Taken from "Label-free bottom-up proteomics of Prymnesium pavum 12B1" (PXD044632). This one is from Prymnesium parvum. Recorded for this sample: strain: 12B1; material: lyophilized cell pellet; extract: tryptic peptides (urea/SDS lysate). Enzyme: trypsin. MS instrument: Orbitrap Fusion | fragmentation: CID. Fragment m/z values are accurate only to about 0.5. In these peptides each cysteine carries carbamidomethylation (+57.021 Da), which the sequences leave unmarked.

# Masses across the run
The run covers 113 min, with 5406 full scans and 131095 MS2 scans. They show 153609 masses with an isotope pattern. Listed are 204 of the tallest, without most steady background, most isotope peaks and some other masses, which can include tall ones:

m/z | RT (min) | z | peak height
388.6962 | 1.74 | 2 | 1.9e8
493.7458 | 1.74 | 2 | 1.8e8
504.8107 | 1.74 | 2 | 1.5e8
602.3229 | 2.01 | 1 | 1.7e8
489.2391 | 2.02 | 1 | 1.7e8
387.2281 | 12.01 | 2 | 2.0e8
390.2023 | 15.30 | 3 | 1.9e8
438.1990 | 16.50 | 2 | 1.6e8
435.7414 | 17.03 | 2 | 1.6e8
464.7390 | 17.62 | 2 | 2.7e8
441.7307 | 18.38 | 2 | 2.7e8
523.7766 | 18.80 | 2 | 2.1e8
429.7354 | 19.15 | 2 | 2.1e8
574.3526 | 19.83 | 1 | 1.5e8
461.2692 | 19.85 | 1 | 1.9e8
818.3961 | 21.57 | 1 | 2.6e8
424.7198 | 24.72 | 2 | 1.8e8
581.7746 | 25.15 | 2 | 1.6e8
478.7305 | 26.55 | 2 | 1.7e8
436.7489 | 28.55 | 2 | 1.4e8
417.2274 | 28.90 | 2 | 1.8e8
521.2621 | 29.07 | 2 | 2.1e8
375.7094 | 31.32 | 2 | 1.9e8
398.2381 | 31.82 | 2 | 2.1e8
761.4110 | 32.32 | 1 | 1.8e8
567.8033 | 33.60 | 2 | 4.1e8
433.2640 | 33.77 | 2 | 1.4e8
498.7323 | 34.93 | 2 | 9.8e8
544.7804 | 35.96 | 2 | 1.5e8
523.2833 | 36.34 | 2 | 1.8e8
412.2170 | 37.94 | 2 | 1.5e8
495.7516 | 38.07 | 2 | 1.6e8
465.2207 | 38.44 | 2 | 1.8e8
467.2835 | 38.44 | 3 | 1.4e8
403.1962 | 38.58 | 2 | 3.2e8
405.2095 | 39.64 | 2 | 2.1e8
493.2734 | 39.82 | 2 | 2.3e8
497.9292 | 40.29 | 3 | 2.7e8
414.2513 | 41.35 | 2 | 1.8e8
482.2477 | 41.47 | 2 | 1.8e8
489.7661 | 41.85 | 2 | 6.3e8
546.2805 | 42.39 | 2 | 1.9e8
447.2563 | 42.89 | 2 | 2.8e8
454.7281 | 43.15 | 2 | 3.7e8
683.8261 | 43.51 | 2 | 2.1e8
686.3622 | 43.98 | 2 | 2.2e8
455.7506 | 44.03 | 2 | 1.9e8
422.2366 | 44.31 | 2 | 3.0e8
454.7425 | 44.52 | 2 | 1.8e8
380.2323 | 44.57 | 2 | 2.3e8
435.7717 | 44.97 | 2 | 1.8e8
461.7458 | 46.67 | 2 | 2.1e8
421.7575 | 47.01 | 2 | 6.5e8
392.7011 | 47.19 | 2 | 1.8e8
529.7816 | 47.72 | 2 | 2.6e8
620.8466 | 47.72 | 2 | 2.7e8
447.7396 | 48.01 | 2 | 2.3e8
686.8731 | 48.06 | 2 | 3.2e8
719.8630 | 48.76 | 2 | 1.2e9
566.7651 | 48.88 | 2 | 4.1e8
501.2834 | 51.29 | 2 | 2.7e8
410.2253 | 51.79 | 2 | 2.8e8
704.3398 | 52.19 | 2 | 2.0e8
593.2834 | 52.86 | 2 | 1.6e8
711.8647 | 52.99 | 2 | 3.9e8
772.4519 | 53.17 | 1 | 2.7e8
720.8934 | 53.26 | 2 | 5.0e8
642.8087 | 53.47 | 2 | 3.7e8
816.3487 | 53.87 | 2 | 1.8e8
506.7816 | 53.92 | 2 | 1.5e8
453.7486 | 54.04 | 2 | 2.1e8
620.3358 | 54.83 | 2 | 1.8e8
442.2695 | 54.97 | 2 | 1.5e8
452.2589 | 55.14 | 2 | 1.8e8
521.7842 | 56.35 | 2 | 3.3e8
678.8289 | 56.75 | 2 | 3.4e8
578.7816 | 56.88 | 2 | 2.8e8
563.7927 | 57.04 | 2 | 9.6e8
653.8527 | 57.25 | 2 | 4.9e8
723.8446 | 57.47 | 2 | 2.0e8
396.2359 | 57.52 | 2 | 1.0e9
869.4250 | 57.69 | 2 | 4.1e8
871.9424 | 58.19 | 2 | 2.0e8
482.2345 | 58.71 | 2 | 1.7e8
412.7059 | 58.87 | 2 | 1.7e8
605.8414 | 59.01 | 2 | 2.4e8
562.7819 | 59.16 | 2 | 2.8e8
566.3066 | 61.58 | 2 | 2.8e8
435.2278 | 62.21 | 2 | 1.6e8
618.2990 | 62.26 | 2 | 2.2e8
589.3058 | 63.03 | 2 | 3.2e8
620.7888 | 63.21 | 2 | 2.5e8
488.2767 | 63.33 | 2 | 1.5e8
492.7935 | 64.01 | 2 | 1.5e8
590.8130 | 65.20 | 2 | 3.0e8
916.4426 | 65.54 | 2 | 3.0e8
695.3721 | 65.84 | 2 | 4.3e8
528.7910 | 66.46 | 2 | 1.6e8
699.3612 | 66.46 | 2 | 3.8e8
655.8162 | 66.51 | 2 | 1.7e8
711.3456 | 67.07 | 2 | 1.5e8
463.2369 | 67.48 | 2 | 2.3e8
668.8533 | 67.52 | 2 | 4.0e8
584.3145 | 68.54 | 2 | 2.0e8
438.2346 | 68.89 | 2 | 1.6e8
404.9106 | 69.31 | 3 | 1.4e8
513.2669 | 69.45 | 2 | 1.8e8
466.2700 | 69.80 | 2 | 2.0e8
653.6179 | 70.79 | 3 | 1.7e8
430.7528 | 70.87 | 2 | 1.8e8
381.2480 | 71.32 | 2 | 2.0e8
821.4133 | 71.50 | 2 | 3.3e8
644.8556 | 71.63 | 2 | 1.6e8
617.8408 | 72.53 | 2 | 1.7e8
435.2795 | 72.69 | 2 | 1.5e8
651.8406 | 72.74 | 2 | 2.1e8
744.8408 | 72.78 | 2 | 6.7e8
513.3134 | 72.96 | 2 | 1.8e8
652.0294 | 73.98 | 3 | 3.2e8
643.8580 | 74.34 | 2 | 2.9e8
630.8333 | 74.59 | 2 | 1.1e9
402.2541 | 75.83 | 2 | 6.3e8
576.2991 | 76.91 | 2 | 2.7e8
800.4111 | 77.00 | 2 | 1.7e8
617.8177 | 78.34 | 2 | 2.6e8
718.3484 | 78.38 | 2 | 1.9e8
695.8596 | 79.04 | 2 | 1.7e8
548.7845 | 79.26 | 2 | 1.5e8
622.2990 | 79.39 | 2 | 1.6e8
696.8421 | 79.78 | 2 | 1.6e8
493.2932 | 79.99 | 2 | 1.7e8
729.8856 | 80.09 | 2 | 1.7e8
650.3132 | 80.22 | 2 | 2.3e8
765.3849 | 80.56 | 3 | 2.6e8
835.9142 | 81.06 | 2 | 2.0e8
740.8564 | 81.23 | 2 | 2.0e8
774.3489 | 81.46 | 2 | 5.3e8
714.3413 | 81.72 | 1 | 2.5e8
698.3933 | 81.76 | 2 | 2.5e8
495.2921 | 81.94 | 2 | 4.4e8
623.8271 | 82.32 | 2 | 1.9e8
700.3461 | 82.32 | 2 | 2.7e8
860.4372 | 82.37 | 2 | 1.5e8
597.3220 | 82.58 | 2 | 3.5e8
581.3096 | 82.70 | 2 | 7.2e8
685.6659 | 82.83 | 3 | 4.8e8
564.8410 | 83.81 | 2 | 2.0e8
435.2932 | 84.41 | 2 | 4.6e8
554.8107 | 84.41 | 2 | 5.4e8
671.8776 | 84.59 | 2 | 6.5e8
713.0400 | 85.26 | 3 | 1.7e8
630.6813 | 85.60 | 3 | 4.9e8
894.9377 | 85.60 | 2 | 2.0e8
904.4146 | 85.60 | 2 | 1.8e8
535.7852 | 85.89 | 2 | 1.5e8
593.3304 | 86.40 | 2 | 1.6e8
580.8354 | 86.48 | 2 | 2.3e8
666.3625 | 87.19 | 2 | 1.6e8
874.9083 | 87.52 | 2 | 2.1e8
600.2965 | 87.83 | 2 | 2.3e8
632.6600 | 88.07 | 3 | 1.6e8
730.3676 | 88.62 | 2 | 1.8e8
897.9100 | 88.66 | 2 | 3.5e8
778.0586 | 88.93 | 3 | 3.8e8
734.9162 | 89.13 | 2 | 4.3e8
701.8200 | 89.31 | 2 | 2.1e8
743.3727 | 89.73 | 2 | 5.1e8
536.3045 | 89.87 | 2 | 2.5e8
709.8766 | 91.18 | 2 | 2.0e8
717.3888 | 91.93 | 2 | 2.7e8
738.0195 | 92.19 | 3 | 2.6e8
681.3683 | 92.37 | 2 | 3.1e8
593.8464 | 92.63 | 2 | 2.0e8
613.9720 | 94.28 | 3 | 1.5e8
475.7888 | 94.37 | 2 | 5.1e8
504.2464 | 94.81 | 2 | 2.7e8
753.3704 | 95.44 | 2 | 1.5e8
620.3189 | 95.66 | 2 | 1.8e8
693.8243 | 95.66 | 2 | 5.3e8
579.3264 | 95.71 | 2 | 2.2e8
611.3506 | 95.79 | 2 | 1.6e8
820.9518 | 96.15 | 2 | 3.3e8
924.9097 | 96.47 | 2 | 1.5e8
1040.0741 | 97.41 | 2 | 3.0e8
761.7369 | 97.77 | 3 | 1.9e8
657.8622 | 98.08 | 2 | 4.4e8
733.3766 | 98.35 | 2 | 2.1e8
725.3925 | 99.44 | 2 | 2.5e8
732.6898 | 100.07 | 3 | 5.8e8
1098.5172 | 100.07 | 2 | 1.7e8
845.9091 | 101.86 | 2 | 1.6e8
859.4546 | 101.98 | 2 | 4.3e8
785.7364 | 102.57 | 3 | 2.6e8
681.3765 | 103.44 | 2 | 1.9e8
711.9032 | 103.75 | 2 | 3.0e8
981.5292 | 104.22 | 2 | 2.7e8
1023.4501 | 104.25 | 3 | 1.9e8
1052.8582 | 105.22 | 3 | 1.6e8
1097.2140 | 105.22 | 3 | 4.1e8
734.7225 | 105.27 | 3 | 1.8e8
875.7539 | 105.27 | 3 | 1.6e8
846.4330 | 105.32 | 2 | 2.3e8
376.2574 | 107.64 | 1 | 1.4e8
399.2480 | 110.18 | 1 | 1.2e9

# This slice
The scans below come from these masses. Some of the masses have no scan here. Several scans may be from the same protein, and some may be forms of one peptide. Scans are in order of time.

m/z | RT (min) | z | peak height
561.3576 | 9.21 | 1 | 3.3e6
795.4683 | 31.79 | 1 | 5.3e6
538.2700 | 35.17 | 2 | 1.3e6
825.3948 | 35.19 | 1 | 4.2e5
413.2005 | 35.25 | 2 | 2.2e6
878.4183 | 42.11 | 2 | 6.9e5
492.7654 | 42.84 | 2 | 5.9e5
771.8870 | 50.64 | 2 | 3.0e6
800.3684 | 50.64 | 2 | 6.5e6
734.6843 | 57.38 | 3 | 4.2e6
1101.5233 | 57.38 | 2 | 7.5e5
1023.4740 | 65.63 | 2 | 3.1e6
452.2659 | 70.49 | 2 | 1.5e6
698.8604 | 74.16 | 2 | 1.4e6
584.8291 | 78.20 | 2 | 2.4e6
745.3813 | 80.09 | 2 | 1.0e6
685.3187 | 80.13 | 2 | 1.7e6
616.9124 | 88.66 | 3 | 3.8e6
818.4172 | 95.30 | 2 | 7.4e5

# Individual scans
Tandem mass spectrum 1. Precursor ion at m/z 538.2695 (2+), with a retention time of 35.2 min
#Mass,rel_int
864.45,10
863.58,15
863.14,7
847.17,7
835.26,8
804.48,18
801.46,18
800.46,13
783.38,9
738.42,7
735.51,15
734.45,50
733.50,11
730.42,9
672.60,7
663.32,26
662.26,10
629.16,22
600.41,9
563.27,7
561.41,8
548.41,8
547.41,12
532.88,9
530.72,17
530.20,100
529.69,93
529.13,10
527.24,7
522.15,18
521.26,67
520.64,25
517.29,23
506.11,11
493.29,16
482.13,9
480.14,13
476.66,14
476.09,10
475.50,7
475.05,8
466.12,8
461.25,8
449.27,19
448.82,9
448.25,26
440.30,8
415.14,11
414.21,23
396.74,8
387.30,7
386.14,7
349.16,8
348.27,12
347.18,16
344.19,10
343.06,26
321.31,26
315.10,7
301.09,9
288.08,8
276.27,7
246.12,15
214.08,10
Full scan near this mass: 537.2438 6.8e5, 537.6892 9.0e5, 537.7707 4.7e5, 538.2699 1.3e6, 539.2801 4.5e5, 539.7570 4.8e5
Candidate sequences:
1. GGVEADVTATR (prob. 0.99)
Fragment assignments: b3 214.08, y2 276.27, a4 315.10, b4 343.06, y3 347.18, a5 386.14, b5 414.21, y4 448.25, precursor-H2O++ 529.69, y5 547.41, y6 662.26, y7 733.50, b9 800.46

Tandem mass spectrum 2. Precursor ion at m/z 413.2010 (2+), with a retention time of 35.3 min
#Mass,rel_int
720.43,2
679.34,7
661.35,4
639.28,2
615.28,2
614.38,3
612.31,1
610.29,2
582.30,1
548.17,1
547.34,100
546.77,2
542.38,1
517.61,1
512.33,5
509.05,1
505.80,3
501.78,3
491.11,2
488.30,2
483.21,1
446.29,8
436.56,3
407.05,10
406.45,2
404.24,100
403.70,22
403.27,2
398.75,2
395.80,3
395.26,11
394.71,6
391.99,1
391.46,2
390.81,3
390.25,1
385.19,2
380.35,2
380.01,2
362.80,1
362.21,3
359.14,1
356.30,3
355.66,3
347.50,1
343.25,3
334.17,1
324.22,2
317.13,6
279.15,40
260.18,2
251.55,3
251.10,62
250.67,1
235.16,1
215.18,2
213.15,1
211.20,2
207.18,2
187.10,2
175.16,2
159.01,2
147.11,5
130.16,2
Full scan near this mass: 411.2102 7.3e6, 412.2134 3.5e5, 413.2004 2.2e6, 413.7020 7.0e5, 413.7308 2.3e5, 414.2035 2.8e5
Candidate sequences:
1. DYTEGIK (prob. 0.99)
Fragment assignments: y1 147.11, a2 251.10, b2 279.15, y3 317.13, b3-H2O 362.21, precursor-H2O++ 404.24, y4 446.29, y5 547.34, b6-H2O 661.35, b6 679.34

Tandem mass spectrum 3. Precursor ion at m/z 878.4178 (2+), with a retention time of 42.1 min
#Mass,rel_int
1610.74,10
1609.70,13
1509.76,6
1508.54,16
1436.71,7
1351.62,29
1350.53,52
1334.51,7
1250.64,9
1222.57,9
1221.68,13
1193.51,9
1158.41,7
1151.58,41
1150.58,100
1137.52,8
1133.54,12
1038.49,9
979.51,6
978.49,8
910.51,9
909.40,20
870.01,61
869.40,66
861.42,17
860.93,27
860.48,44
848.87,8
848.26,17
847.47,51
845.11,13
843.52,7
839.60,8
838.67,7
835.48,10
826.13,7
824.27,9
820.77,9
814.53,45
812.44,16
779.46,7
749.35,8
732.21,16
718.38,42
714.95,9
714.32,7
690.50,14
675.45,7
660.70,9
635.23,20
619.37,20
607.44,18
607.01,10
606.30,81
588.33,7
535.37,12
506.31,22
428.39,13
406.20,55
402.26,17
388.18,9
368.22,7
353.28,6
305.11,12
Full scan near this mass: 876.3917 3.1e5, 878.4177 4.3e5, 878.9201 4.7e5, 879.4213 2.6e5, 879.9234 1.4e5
Candidate sequences:
1. RYGEIVESTDAETGTK (prob. 0.99)
Fragment assignments: y3 305.11, y4-H2O 388.18, y4 406.20, b4 506.31, y5 535.37, y6-H2O 588.33, y6 606.30, b5 619.37, y13++ or a6 690.50, b6 718.38, b7 847.47, precursor-H2O++ 869.40, y9 909.40, y9 isotope 910.51, y10 1038.49, b10-NH3 1133.54, y11 1137.52, b10 1150.58, b10 isotope 1151.58, b11 1221.68, b11 isotope 1222.57, y12 1250.64, b12 1350.53, b12 isotope 1351.62, y14 1436.71, b14 1508.54, b15 1609.70, b15 isotope 1610.74

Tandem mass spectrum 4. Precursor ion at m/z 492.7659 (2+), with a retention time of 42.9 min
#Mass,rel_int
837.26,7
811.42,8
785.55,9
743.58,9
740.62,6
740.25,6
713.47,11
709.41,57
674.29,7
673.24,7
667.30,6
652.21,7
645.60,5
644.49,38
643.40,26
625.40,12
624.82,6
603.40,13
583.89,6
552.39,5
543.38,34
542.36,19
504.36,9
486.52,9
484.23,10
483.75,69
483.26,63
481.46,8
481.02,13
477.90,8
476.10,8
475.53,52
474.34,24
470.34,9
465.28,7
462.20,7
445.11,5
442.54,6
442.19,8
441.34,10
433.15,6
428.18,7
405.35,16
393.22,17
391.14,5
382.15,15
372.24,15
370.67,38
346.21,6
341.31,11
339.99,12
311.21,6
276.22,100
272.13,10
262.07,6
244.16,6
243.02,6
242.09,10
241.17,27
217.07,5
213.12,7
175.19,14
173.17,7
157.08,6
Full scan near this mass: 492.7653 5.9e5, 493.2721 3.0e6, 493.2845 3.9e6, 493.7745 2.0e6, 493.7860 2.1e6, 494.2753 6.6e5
Candidate sequences:
1. MIHVLDTR (prob. 0.98)
Fragment assignments: y1-H2O 157.08, y1 175.19, b4++ 241.17, y2 276.22, y6++ 370.67, b3 382.15, y3 391.14, precursor-H2O++ 483.75, y4 504.36, y5 603.40, b6 709.41

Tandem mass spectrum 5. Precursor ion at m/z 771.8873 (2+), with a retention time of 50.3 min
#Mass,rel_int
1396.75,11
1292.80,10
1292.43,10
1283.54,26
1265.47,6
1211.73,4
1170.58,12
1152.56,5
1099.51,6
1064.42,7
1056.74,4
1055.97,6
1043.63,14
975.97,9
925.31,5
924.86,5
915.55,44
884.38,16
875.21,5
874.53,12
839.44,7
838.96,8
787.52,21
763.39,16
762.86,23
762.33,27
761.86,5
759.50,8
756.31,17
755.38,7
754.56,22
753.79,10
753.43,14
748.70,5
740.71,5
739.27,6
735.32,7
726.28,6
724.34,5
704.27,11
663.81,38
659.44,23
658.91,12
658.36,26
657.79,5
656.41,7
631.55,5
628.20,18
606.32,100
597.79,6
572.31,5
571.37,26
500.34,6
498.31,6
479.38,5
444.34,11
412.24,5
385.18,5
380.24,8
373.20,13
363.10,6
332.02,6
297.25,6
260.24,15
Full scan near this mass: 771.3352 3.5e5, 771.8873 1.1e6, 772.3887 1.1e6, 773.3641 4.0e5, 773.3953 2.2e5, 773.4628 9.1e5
Candidate sequences:
1. TDDPAQQQSQAILK (prob. 0.99)
Fragment assignments: y2 260.24, b3 332.02, y3 373.20, y4 444.34, b5 500.34, y11++ 606.32, b6 628.20, y6 659.44, y12++ 663.81, b7-NH3 739.27, b7 756.31, precursor-H2O++ 762.86, y7 787.52, b8 884.38, y8 915.55, y9 1043.63, b10 1099.51, b11-H2O 1152.56, b11 1170.58, y11 1211.73, b12 1283.54, b13 1396.75

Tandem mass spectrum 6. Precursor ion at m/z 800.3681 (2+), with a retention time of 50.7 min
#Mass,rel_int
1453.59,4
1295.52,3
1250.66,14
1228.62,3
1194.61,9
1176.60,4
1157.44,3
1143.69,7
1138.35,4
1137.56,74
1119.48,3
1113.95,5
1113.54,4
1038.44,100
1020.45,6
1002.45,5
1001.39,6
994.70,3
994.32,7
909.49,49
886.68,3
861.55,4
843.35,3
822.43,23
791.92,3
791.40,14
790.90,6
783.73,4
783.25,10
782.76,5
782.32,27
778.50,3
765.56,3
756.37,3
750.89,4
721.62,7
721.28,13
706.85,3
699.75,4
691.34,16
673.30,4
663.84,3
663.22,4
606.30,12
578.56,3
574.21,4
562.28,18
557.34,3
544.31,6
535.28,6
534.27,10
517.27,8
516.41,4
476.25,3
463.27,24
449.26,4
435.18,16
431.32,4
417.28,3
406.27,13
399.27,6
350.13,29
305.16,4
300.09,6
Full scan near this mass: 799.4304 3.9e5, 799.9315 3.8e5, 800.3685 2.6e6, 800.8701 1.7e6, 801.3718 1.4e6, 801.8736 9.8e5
Against scan 3, this peptide measures about 156.10 Da lighter. Recurring here: scan 3's y3, y4, y5, y6, y9, y10, y11 and y12. Shifted by that mass: that scan's b4 to 350.13 (b3 here), b5 to 463.27 (b4 here), b6 to 562.28 (b5 here), b7 to 691.34 (b6 here), b10 to 994.32 (b9 here).
Candidate sequences:
1. YGEIVESTDAETGTK (prob. 0.99)
Fragment assignments: y3 305.16, b3 350.13, y4 406.27, a4 435.18, b4 463.27, y5-H2O 517.27, a5 534.27, y5 535.28, b5-H2O 544.31, b5 562.28, y6 606.30, b6-H2O 673.30, b6 691.34, y7 721.28, b7 778.50, precursor-H2O++ 791.40, y8 822.43, b8-H2O 861.55, y9 909.49, b9 994.32, y10-H2O 1020.45, y10 1038.44, y11-H2O 1119.48, y11 1137.56, b11-H2O 1176.60, b11 1194.61, y12 1250.66, b12 1295.52, b14 1453.59

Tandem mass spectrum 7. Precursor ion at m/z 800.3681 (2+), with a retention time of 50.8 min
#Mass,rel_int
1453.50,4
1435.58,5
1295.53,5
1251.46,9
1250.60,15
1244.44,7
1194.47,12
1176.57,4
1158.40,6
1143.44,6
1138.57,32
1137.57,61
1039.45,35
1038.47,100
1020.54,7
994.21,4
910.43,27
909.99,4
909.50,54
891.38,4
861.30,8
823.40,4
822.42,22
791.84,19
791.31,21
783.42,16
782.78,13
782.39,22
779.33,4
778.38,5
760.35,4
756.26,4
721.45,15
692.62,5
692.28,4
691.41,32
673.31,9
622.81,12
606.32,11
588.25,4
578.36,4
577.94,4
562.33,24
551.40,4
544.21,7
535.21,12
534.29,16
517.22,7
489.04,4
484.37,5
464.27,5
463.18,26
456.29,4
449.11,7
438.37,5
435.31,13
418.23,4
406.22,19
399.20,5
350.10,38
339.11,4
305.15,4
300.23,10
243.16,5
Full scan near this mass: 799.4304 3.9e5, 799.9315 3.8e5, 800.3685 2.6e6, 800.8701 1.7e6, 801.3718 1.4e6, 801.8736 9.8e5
Same precursor as scan 6 and at about the same time. Shared peaks include scan 6's y4, y6, y7, y8, y9, y10, y11 and y12.
Candidate sequences:
1. YGEIVESTDAETGTK (prob. 0.99)
Fragment assignments: y3 305.15, b3 350.10, y4 406.22, a4 435.31, b4 463.18, b4 isotope 464.27, y5-H2O 517.22, a5 534.29, b5-H2O 544.21, b5 562.33, y6-H2O 588.25, y6 606.32, b6-H2O 673.31, b6 691.41, b6 isotope 692.28, y7 721.45, b7-H2O 760.35, b7 778.38, precursor-H2O++ 791.31, y8 822.42, y8 isotope 823.40, y9-H2O 891.38, y9 909.50, y10-H2O 1020.54, y10 1038.47, y10 isotope 1039.45, y11 1137.57, y11 isotope 1138.57, b11-H2O 1176.57, b11 1194.47, y12 1250.60, y12 isotope 1251.46, b12 1295.53, b14-H2O 1435.58, b14 1453.50

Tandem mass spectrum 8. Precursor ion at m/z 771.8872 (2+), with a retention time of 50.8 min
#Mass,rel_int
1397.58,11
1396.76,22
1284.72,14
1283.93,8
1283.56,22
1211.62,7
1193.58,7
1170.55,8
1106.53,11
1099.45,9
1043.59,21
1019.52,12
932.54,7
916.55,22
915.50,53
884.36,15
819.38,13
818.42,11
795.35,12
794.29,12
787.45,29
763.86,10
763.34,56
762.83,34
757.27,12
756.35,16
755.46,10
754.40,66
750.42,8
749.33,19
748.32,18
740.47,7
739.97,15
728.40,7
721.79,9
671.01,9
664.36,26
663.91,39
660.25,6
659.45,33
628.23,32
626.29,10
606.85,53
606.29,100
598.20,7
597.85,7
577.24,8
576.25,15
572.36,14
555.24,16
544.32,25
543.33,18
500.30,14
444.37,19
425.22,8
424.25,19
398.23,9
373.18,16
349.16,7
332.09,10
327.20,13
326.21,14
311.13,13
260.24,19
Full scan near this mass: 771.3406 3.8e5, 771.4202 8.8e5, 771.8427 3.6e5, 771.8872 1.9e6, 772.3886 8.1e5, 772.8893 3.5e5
The same precursor as scan 5. Recurring here: that scan's y4, y6, y7, y8, y9, y11, y11++ and y12++.
Candidate sequences:
1. TDDPAQQQSQAILK (prob. 0.99)
Fragment assignments: y2 260.24, b3 332.09, y3 373.18, y4 444.37, b5 500.30, y5 572.36, y11++ 606.29, b6 628.23, y6 659.45, y12++ 663.91, a7 728.40, b7 756.35, precursor-H2O++ 763.34, y7 787.45, b8 884.36, y8 915.50, y8 isotope 916.55, y9 1043.59, b10 1099.45, b11 1170.55, y11-H2O 1193.58, y11 1211.62, b12 1283.56, b13 1396.76, b13 isotope 1397.58

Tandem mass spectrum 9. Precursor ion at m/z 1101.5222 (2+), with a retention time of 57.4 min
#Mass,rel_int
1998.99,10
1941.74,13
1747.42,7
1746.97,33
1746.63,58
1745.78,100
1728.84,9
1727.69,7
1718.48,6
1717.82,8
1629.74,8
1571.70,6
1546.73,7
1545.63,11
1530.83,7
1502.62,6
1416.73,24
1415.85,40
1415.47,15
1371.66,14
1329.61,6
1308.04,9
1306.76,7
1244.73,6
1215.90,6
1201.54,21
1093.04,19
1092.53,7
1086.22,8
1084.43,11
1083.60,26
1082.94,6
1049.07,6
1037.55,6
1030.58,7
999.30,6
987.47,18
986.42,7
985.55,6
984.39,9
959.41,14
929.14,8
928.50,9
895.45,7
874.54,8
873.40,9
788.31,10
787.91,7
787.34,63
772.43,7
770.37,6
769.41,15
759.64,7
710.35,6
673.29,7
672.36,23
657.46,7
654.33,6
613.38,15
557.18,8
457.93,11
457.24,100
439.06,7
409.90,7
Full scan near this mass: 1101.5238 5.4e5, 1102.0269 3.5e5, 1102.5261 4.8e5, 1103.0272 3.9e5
Candidate sequences:
1. RSPSEDDSIDVQSETVPVGGK (prob. 0.99)
Fragment assignments: y5 457.24, b5 557.18, b6-H2O 654.33, y7 657.46, b6 672.36, b6 isotope 673.29, b7-H2O or y8-NH3 769.41, b7 787.34, y9 873.40, a9 959.41, y10-NH3 984.39, y10-NH3 isotope 985.55, b9 987.47, y11-NH3 1083.60, precursor-H2O++ 1092.53, b11 1201.54, b12 1329.61, y14 1415.85, y15 1530.83, b14 1545.63, b14 isotope 1546.73, b15-NH3 1629.74, a16 1717.82, b16-H2O 1727.69, b16-NH3 1728.84, b16 1745.78, b16 isotope 1746.63, b18 1941.74, b19 1998.99

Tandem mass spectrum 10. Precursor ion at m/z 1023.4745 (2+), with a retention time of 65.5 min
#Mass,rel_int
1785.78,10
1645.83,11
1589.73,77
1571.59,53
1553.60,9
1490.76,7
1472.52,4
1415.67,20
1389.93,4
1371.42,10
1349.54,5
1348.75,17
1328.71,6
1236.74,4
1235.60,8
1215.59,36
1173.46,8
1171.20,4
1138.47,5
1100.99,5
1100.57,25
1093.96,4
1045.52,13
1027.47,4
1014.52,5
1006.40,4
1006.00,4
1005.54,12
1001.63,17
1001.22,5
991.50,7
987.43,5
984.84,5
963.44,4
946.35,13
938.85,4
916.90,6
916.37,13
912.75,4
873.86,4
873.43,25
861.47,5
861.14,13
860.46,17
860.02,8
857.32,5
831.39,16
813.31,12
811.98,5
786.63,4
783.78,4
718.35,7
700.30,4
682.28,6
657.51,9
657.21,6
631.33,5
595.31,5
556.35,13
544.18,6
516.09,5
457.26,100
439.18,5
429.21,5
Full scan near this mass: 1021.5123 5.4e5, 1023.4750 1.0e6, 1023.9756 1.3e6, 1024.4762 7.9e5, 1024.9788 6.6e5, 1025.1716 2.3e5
Compared with scan 9, this peptide measures about 156.10 Da lighter. Shared peaks include that scan's y5, y7, y9 and y14. Shifted by that mass: scan 9's b6 to 516.09 (b5 here), b7 to 631.33 (b6 here), b9 to 831.39 (b8 here), b11 to 1045.52 (b10 here), b12 to 1173.46 (b11 here).
Candidate sequences:
1. SPSEDDSIDVQSETVPVGGK (prob. 0.99)
Fragment assignments: y5-H2O 439.18, y5 457.26, b5 516.09, y6 556.35, b6 631.33, y7 657.51, b7-H2O 700.30, b7 718.35, b8-H2O 813.31, b8 831.39, y9 873.43, b9 946.35, y10 1001.63, precursor-H2O++ 1014.52, b10-H2O 1027.47, b10 1045.52, y11 1100.57, b11 1173.46, y12 1215.59, y13 1328.71, b13-H2O 1371.42, y14 1415.67, b14-H2O 1472.52, b15-H2O 1571.59, b15 1589.73, y16 1645.83, b17 1785.78

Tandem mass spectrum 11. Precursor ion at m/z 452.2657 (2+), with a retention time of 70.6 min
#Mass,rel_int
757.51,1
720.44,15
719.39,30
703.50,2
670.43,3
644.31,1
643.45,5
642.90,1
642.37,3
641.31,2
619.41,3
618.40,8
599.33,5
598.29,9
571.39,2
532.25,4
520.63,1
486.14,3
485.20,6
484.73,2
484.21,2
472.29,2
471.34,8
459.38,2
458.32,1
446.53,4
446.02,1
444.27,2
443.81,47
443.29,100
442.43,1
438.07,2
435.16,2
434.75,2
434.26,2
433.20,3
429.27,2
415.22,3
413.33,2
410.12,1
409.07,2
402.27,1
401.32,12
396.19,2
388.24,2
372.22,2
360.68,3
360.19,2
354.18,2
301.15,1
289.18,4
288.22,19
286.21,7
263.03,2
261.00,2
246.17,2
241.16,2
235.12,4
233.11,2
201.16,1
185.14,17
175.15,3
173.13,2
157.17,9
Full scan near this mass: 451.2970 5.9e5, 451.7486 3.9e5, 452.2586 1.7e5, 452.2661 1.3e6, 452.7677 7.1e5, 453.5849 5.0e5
Candidate sequences:
1. ALTFPLNK (prob. 0.98)
Fragment assignments: a2 157.17, b2 185.14, b3 286.21, y6++ 360.19, b4-H2O 415.22, b4 433.20, precursor-H2O++ 443.29, y4 471.34, y4 isotope 472.29, y5 618.40, y5 isotope 619.41, b6 643.45, b6 isotope 644.31, y6 719.39, y6 isotope 720.44

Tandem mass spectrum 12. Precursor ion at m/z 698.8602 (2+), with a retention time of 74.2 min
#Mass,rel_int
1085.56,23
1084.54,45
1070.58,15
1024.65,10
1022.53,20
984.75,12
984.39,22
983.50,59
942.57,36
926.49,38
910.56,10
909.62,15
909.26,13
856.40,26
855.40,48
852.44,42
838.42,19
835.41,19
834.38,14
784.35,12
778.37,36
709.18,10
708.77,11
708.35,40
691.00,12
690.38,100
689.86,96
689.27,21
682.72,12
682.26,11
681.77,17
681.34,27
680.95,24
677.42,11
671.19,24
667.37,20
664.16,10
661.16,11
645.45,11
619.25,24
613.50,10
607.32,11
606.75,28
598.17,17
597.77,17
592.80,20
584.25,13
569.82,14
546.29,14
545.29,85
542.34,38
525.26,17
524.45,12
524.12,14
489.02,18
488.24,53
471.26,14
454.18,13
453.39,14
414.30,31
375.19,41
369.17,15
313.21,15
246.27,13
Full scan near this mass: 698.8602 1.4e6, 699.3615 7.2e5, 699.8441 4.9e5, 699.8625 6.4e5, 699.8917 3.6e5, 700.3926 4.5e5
Candidate sequences:
1. LAQTGAFYGIEAR (prob. 0.99)
Fragment assignments: y2 246.27, b3 313.21, y3 375.19, b4 414.30, b5 471.26, y4 488.24, b6-NH3 525.26, b6 542.34, y5 545.29, y5 isotope 546.29, b7 689.27, precursor-H2O++ 689.86, y6 708.35, b8-H2O 834.38, b8-NH3 835.41, y7-NH3 838.42, b8 852.44, y7 855.40, y7 isotope 856.40, y8 926.49, y9 983.50, y9 isotope 984.39, b10 1022.53, y10 1084.54, y10 isotope 1085.56

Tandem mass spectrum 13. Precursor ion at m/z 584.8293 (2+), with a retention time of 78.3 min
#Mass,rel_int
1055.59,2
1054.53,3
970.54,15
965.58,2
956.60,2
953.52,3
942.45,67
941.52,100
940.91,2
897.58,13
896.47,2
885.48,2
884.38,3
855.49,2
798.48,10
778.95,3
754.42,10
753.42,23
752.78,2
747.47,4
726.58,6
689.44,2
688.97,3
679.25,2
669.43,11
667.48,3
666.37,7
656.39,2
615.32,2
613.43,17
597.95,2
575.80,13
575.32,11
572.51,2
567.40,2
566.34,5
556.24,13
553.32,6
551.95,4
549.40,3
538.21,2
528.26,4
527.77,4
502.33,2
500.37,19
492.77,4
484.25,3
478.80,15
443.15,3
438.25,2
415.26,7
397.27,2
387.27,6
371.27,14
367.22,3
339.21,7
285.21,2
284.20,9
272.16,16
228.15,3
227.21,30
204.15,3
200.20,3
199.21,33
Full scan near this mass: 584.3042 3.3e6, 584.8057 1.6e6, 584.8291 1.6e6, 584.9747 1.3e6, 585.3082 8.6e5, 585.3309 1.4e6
Candidate sequences:
1. VVDELIEVPR (prob. 0.99)
Fragment assignments: b2 199.21, y2 272.16, y3 371.27, a4 415.26, b4 443.15, y4 500.37, b5 556.24, precursor-H2O++ 575.80, y5 613.43, b6 669.43, y6 726.58, b7 798.48, y7 855.49, b8 897.58, y8-NH3 953.52, y8 970.54

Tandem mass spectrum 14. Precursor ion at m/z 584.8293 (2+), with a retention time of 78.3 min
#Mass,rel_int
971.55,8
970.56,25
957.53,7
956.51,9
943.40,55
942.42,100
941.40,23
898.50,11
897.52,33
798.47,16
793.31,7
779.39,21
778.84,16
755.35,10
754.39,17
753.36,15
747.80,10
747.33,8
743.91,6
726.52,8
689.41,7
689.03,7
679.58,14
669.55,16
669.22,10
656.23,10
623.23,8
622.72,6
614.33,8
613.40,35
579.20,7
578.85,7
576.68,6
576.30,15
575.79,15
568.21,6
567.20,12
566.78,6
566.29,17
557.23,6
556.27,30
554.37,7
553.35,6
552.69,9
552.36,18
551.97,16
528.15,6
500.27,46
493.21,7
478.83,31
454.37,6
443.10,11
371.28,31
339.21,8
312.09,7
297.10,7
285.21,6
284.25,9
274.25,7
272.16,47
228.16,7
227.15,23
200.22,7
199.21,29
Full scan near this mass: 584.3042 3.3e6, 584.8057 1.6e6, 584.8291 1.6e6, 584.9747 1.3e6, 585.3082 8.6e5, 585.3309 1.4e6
Same precursor as scan 13 and at about the same time. Recurring here: that scan's b7, b8, y2, y3, y4, y5, y6 and y8.
Candidate sequences:
1. VVDELIEVPR (prob. 0.99)
Fragment assignments: b2 199.21, y2 272.16, y3 371.28, b4 443.10, y4 500.27, b5 556.27, b5 isotope 557.23, precursor-H2O++ 575.79, y5 613.40, y5 isotope 614.33, b6 669.55, y6 726.52, b7 798.47, b8 897.52, b8 isotope 898.50, y8 970.56, y8 isotope 971.55

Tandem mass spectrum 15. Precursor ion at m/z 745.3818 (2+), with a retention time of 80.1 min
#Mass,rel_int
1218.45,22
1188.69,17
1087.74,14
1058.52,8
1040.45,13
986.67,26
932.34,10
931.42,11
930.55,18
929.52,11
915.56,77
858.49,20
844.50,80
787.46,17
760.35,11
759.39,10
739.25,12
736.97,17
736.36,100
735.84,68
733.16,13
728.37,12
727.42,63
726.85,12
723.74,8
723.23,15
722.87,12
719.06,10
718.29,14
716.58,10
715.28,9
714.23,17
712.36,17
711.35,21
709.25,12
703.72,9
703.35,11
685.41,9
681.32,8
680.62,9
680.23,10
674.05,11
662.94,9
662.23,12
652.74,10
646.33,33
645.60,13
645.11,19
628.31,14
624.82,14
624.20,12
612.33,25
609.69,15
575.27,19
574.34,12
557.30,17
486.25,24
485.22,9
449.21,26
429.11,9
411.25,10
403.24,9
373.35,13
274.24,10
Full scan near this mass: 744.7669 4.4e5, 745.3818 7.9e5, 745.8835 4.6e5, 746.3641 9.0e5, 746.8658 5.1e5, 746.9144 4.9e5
Candidate sequences:
1. WDTTAAGSDVIVVR (prob. 0.99)
Fragment assignments: y2 274.24, y3 373.35, b3 403.24, b4-H2O 486.25, b5-H2O 557.30, b5 575.27, b6-H2O 628.31, b6 646.33, b7-H2O 685.41, b7 703.35, precursor-H2O++ 736.36, y7 787.46, y8 844.50, y9 915.56, y10 986.67, y11 1087.74, y12 1188.69

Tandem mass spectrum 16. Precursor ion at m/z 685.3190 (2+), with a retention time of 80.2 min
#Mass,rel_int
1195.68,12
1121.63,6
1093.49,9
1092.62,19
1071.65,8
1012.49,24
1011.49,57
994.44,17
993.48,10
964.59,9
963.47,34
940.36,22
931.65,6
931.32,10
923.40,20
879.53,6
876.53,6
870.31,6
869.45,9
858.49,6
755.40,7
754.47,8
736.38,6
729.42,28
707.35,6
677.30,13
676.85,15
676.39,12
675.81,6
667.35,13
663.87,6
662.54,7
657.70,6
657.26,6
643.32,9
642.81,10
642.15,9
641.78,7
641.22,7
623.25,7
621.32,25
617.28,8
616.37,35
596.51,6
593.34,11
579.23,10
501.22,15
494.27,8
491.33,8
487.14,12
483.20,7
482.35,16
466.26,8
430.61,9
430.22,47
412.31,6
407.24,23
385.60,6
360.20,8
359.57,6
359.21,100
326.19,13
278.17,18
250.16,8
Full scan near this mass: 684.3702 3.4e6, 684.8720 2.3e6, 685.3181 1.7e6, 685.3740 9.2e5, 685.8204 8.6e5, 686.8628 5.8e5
Candidate sequences:
1. NYESFLDAAPSR (prob. 0.99)
Fragment assignments: a2 250.16, b2 278.17, y3 359.21, b3 407.24, y4-H2O 412.31, y4 430.22, a4 466.26, y9++ 482.35, b4 494.27, y5 501.22, y6 616.37, y6 isotope 617.28, b5-H2O 623.25, b5 641.22, precursor-H2O++ 676.39, y7 729.42, b6-H2O 736.38, b6 754.47, y8-H2O 858.49, b7 869.45, b7 isotope 870.31, y8 876.53, b8-NH3 923.40, b8 940.36, y9 963.47, y9 isotope 964.59, b9-H2O 993.48, b9-NH3 994.44, b9 1011.49, b9 isotope 1012.49, y10 1092.62, y10 isotope 1093.49, b11 1195.68

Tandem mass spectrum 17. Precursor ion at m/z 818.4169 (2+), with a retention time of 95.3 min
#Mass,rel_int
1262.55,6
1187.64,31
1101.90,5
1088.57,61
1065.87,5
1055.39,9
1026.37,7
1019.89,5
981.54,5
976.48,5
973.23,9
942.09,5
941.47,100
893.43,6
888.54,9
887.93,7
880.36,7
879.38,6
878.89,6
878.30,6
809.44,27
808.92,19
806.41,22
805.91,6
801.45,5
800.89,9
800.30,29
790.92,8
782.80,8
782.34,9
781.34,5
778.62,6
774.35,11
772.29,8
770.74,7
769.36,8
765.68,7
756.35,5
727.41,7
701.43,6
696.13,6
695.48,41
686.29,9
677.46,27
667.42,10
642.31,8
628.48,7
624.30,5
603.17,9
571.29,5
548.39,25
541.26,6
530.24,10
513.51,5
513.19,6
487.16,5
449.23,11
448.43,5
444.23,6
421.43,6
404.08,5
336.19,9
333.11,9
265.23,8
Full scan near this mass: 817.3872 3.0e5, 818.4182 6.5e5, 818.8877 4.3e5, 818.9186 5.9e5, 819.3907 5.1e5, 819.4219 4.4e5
Candidate sequences:
1. TYAIVFPSDEPLAGR (prob. 0.99)
Fragment assignments: b2 265.23, b3 336.19, b4 449.23, b5-H2O 530.24, b5 548.39, y6-H2O 624.30, y6 642.31, a6 667.42, b6-H2O or y13-H2O++ 677.46, y13++ 686.29, b6 695.48, precursor-H2O++ 809.44, y9 941.47, b9-H2O 976.48, y10 1088.57, y11 1187.64

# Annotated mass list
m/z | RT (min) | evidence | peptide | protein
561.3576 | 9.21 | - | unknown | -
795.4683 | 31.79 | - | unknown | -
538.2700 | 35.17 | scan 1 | GGVEADVTATR | Dimethylglycine dehydrogenase (A0AB34IIU9)
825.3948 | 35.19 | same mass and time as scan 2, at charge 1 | DYTEGIK | Uncharacterized protein (A0AB34J1B5)
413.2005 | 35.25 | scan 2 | DYTEGIK | Uncharacterized protein (A0AB34J1B5)
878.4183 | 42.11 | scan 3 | RYGEIVESTDAETGTK | Uncharacterized protein (A0AB34J1B5)
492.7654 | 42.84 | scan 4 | MIHVLDTR | Mitochondrial import inner membrane translocase subunit Tim21 (A0AB34JEI2)
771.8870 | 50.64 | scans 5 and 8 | TDDPAQQQSQAILK | Uncharacterized protein (A0AB34J1B5)
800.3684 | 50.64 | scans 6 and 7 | YGEIVESTDAETGTK | Uncharacterized protein (A0AB34J1B5)
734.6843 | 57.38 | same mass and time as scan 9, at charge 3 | RSPSEDDSIDVQSETVPVGGK | Uncharacterized protein (A0AB34J1B5)
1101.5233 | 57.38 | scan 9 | RSPSEDDSIDVQSETVPVGGK | Uncharacterized protein (A0AB34J1B5)
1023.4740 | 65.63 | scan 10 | SPSEDDSIDVQSETVPVGGK | Uncharacterized protein (A0AB34J1B5)
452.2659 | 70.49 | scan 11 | ALTFPLNK | Uncharacterized protein (A0AB34J1B5)
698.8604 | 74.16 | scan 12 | LAQTGAFYGIEAR | Dimethylglycine dehydrogenase (A0AB34IIU9)
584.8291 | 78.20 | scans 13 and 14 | VVDELIEVPR | PNPLA domain-containing protein (A0AB34ITV5)
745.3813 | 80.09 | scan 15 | WDTTAAGSDVIVVR | Mitochondrial import inner membrane translocase subunit Tim21 (A0AB34JEI2)
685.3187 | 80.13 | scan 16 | NYESFLDAAPSR | PNPLA domain-containing protein (A0AB34ITV5)
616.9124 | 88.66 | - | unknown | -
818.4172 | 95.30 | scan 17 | TYAIVFPSDEPLAGR | Dimethylglycine dehydrogenase (A0AB34IIU9)

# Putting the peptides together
- Scans 1, 12 and 17: 3 peptides of Dimethylglycine dehydrogenase (AB1Y20_013648, A0AB34IIU9). These scans cover residues 146-158, 451-465 and 615-625 of its 932 residues.
- Scans 2, 3, 5, 6, 7, 8, 9, 10 and 11: 7 peptides of Uncharacterized protein (AB1Y20_006771, A0AB34J1B5). These scans cover residues 277-284, 376-382, 425-438, 504-519 and 537-557 of its 589 residues.
- Scans 4 and 15: 2 peptides of Mitochondrial import inner membrane translocase subunit Tim21 (AB1Y20_023676, A0AB34JEI2). These scans cover residues 176-189 and 227-234 of its 252 residues.
- Scans 13, 14 and 16: 2 peptides of PNPLA domain-containing protein (AB1Y20_008729, A0AB34ITV5). These scans cover residues 137-146 and 148-159 of its 767 residues.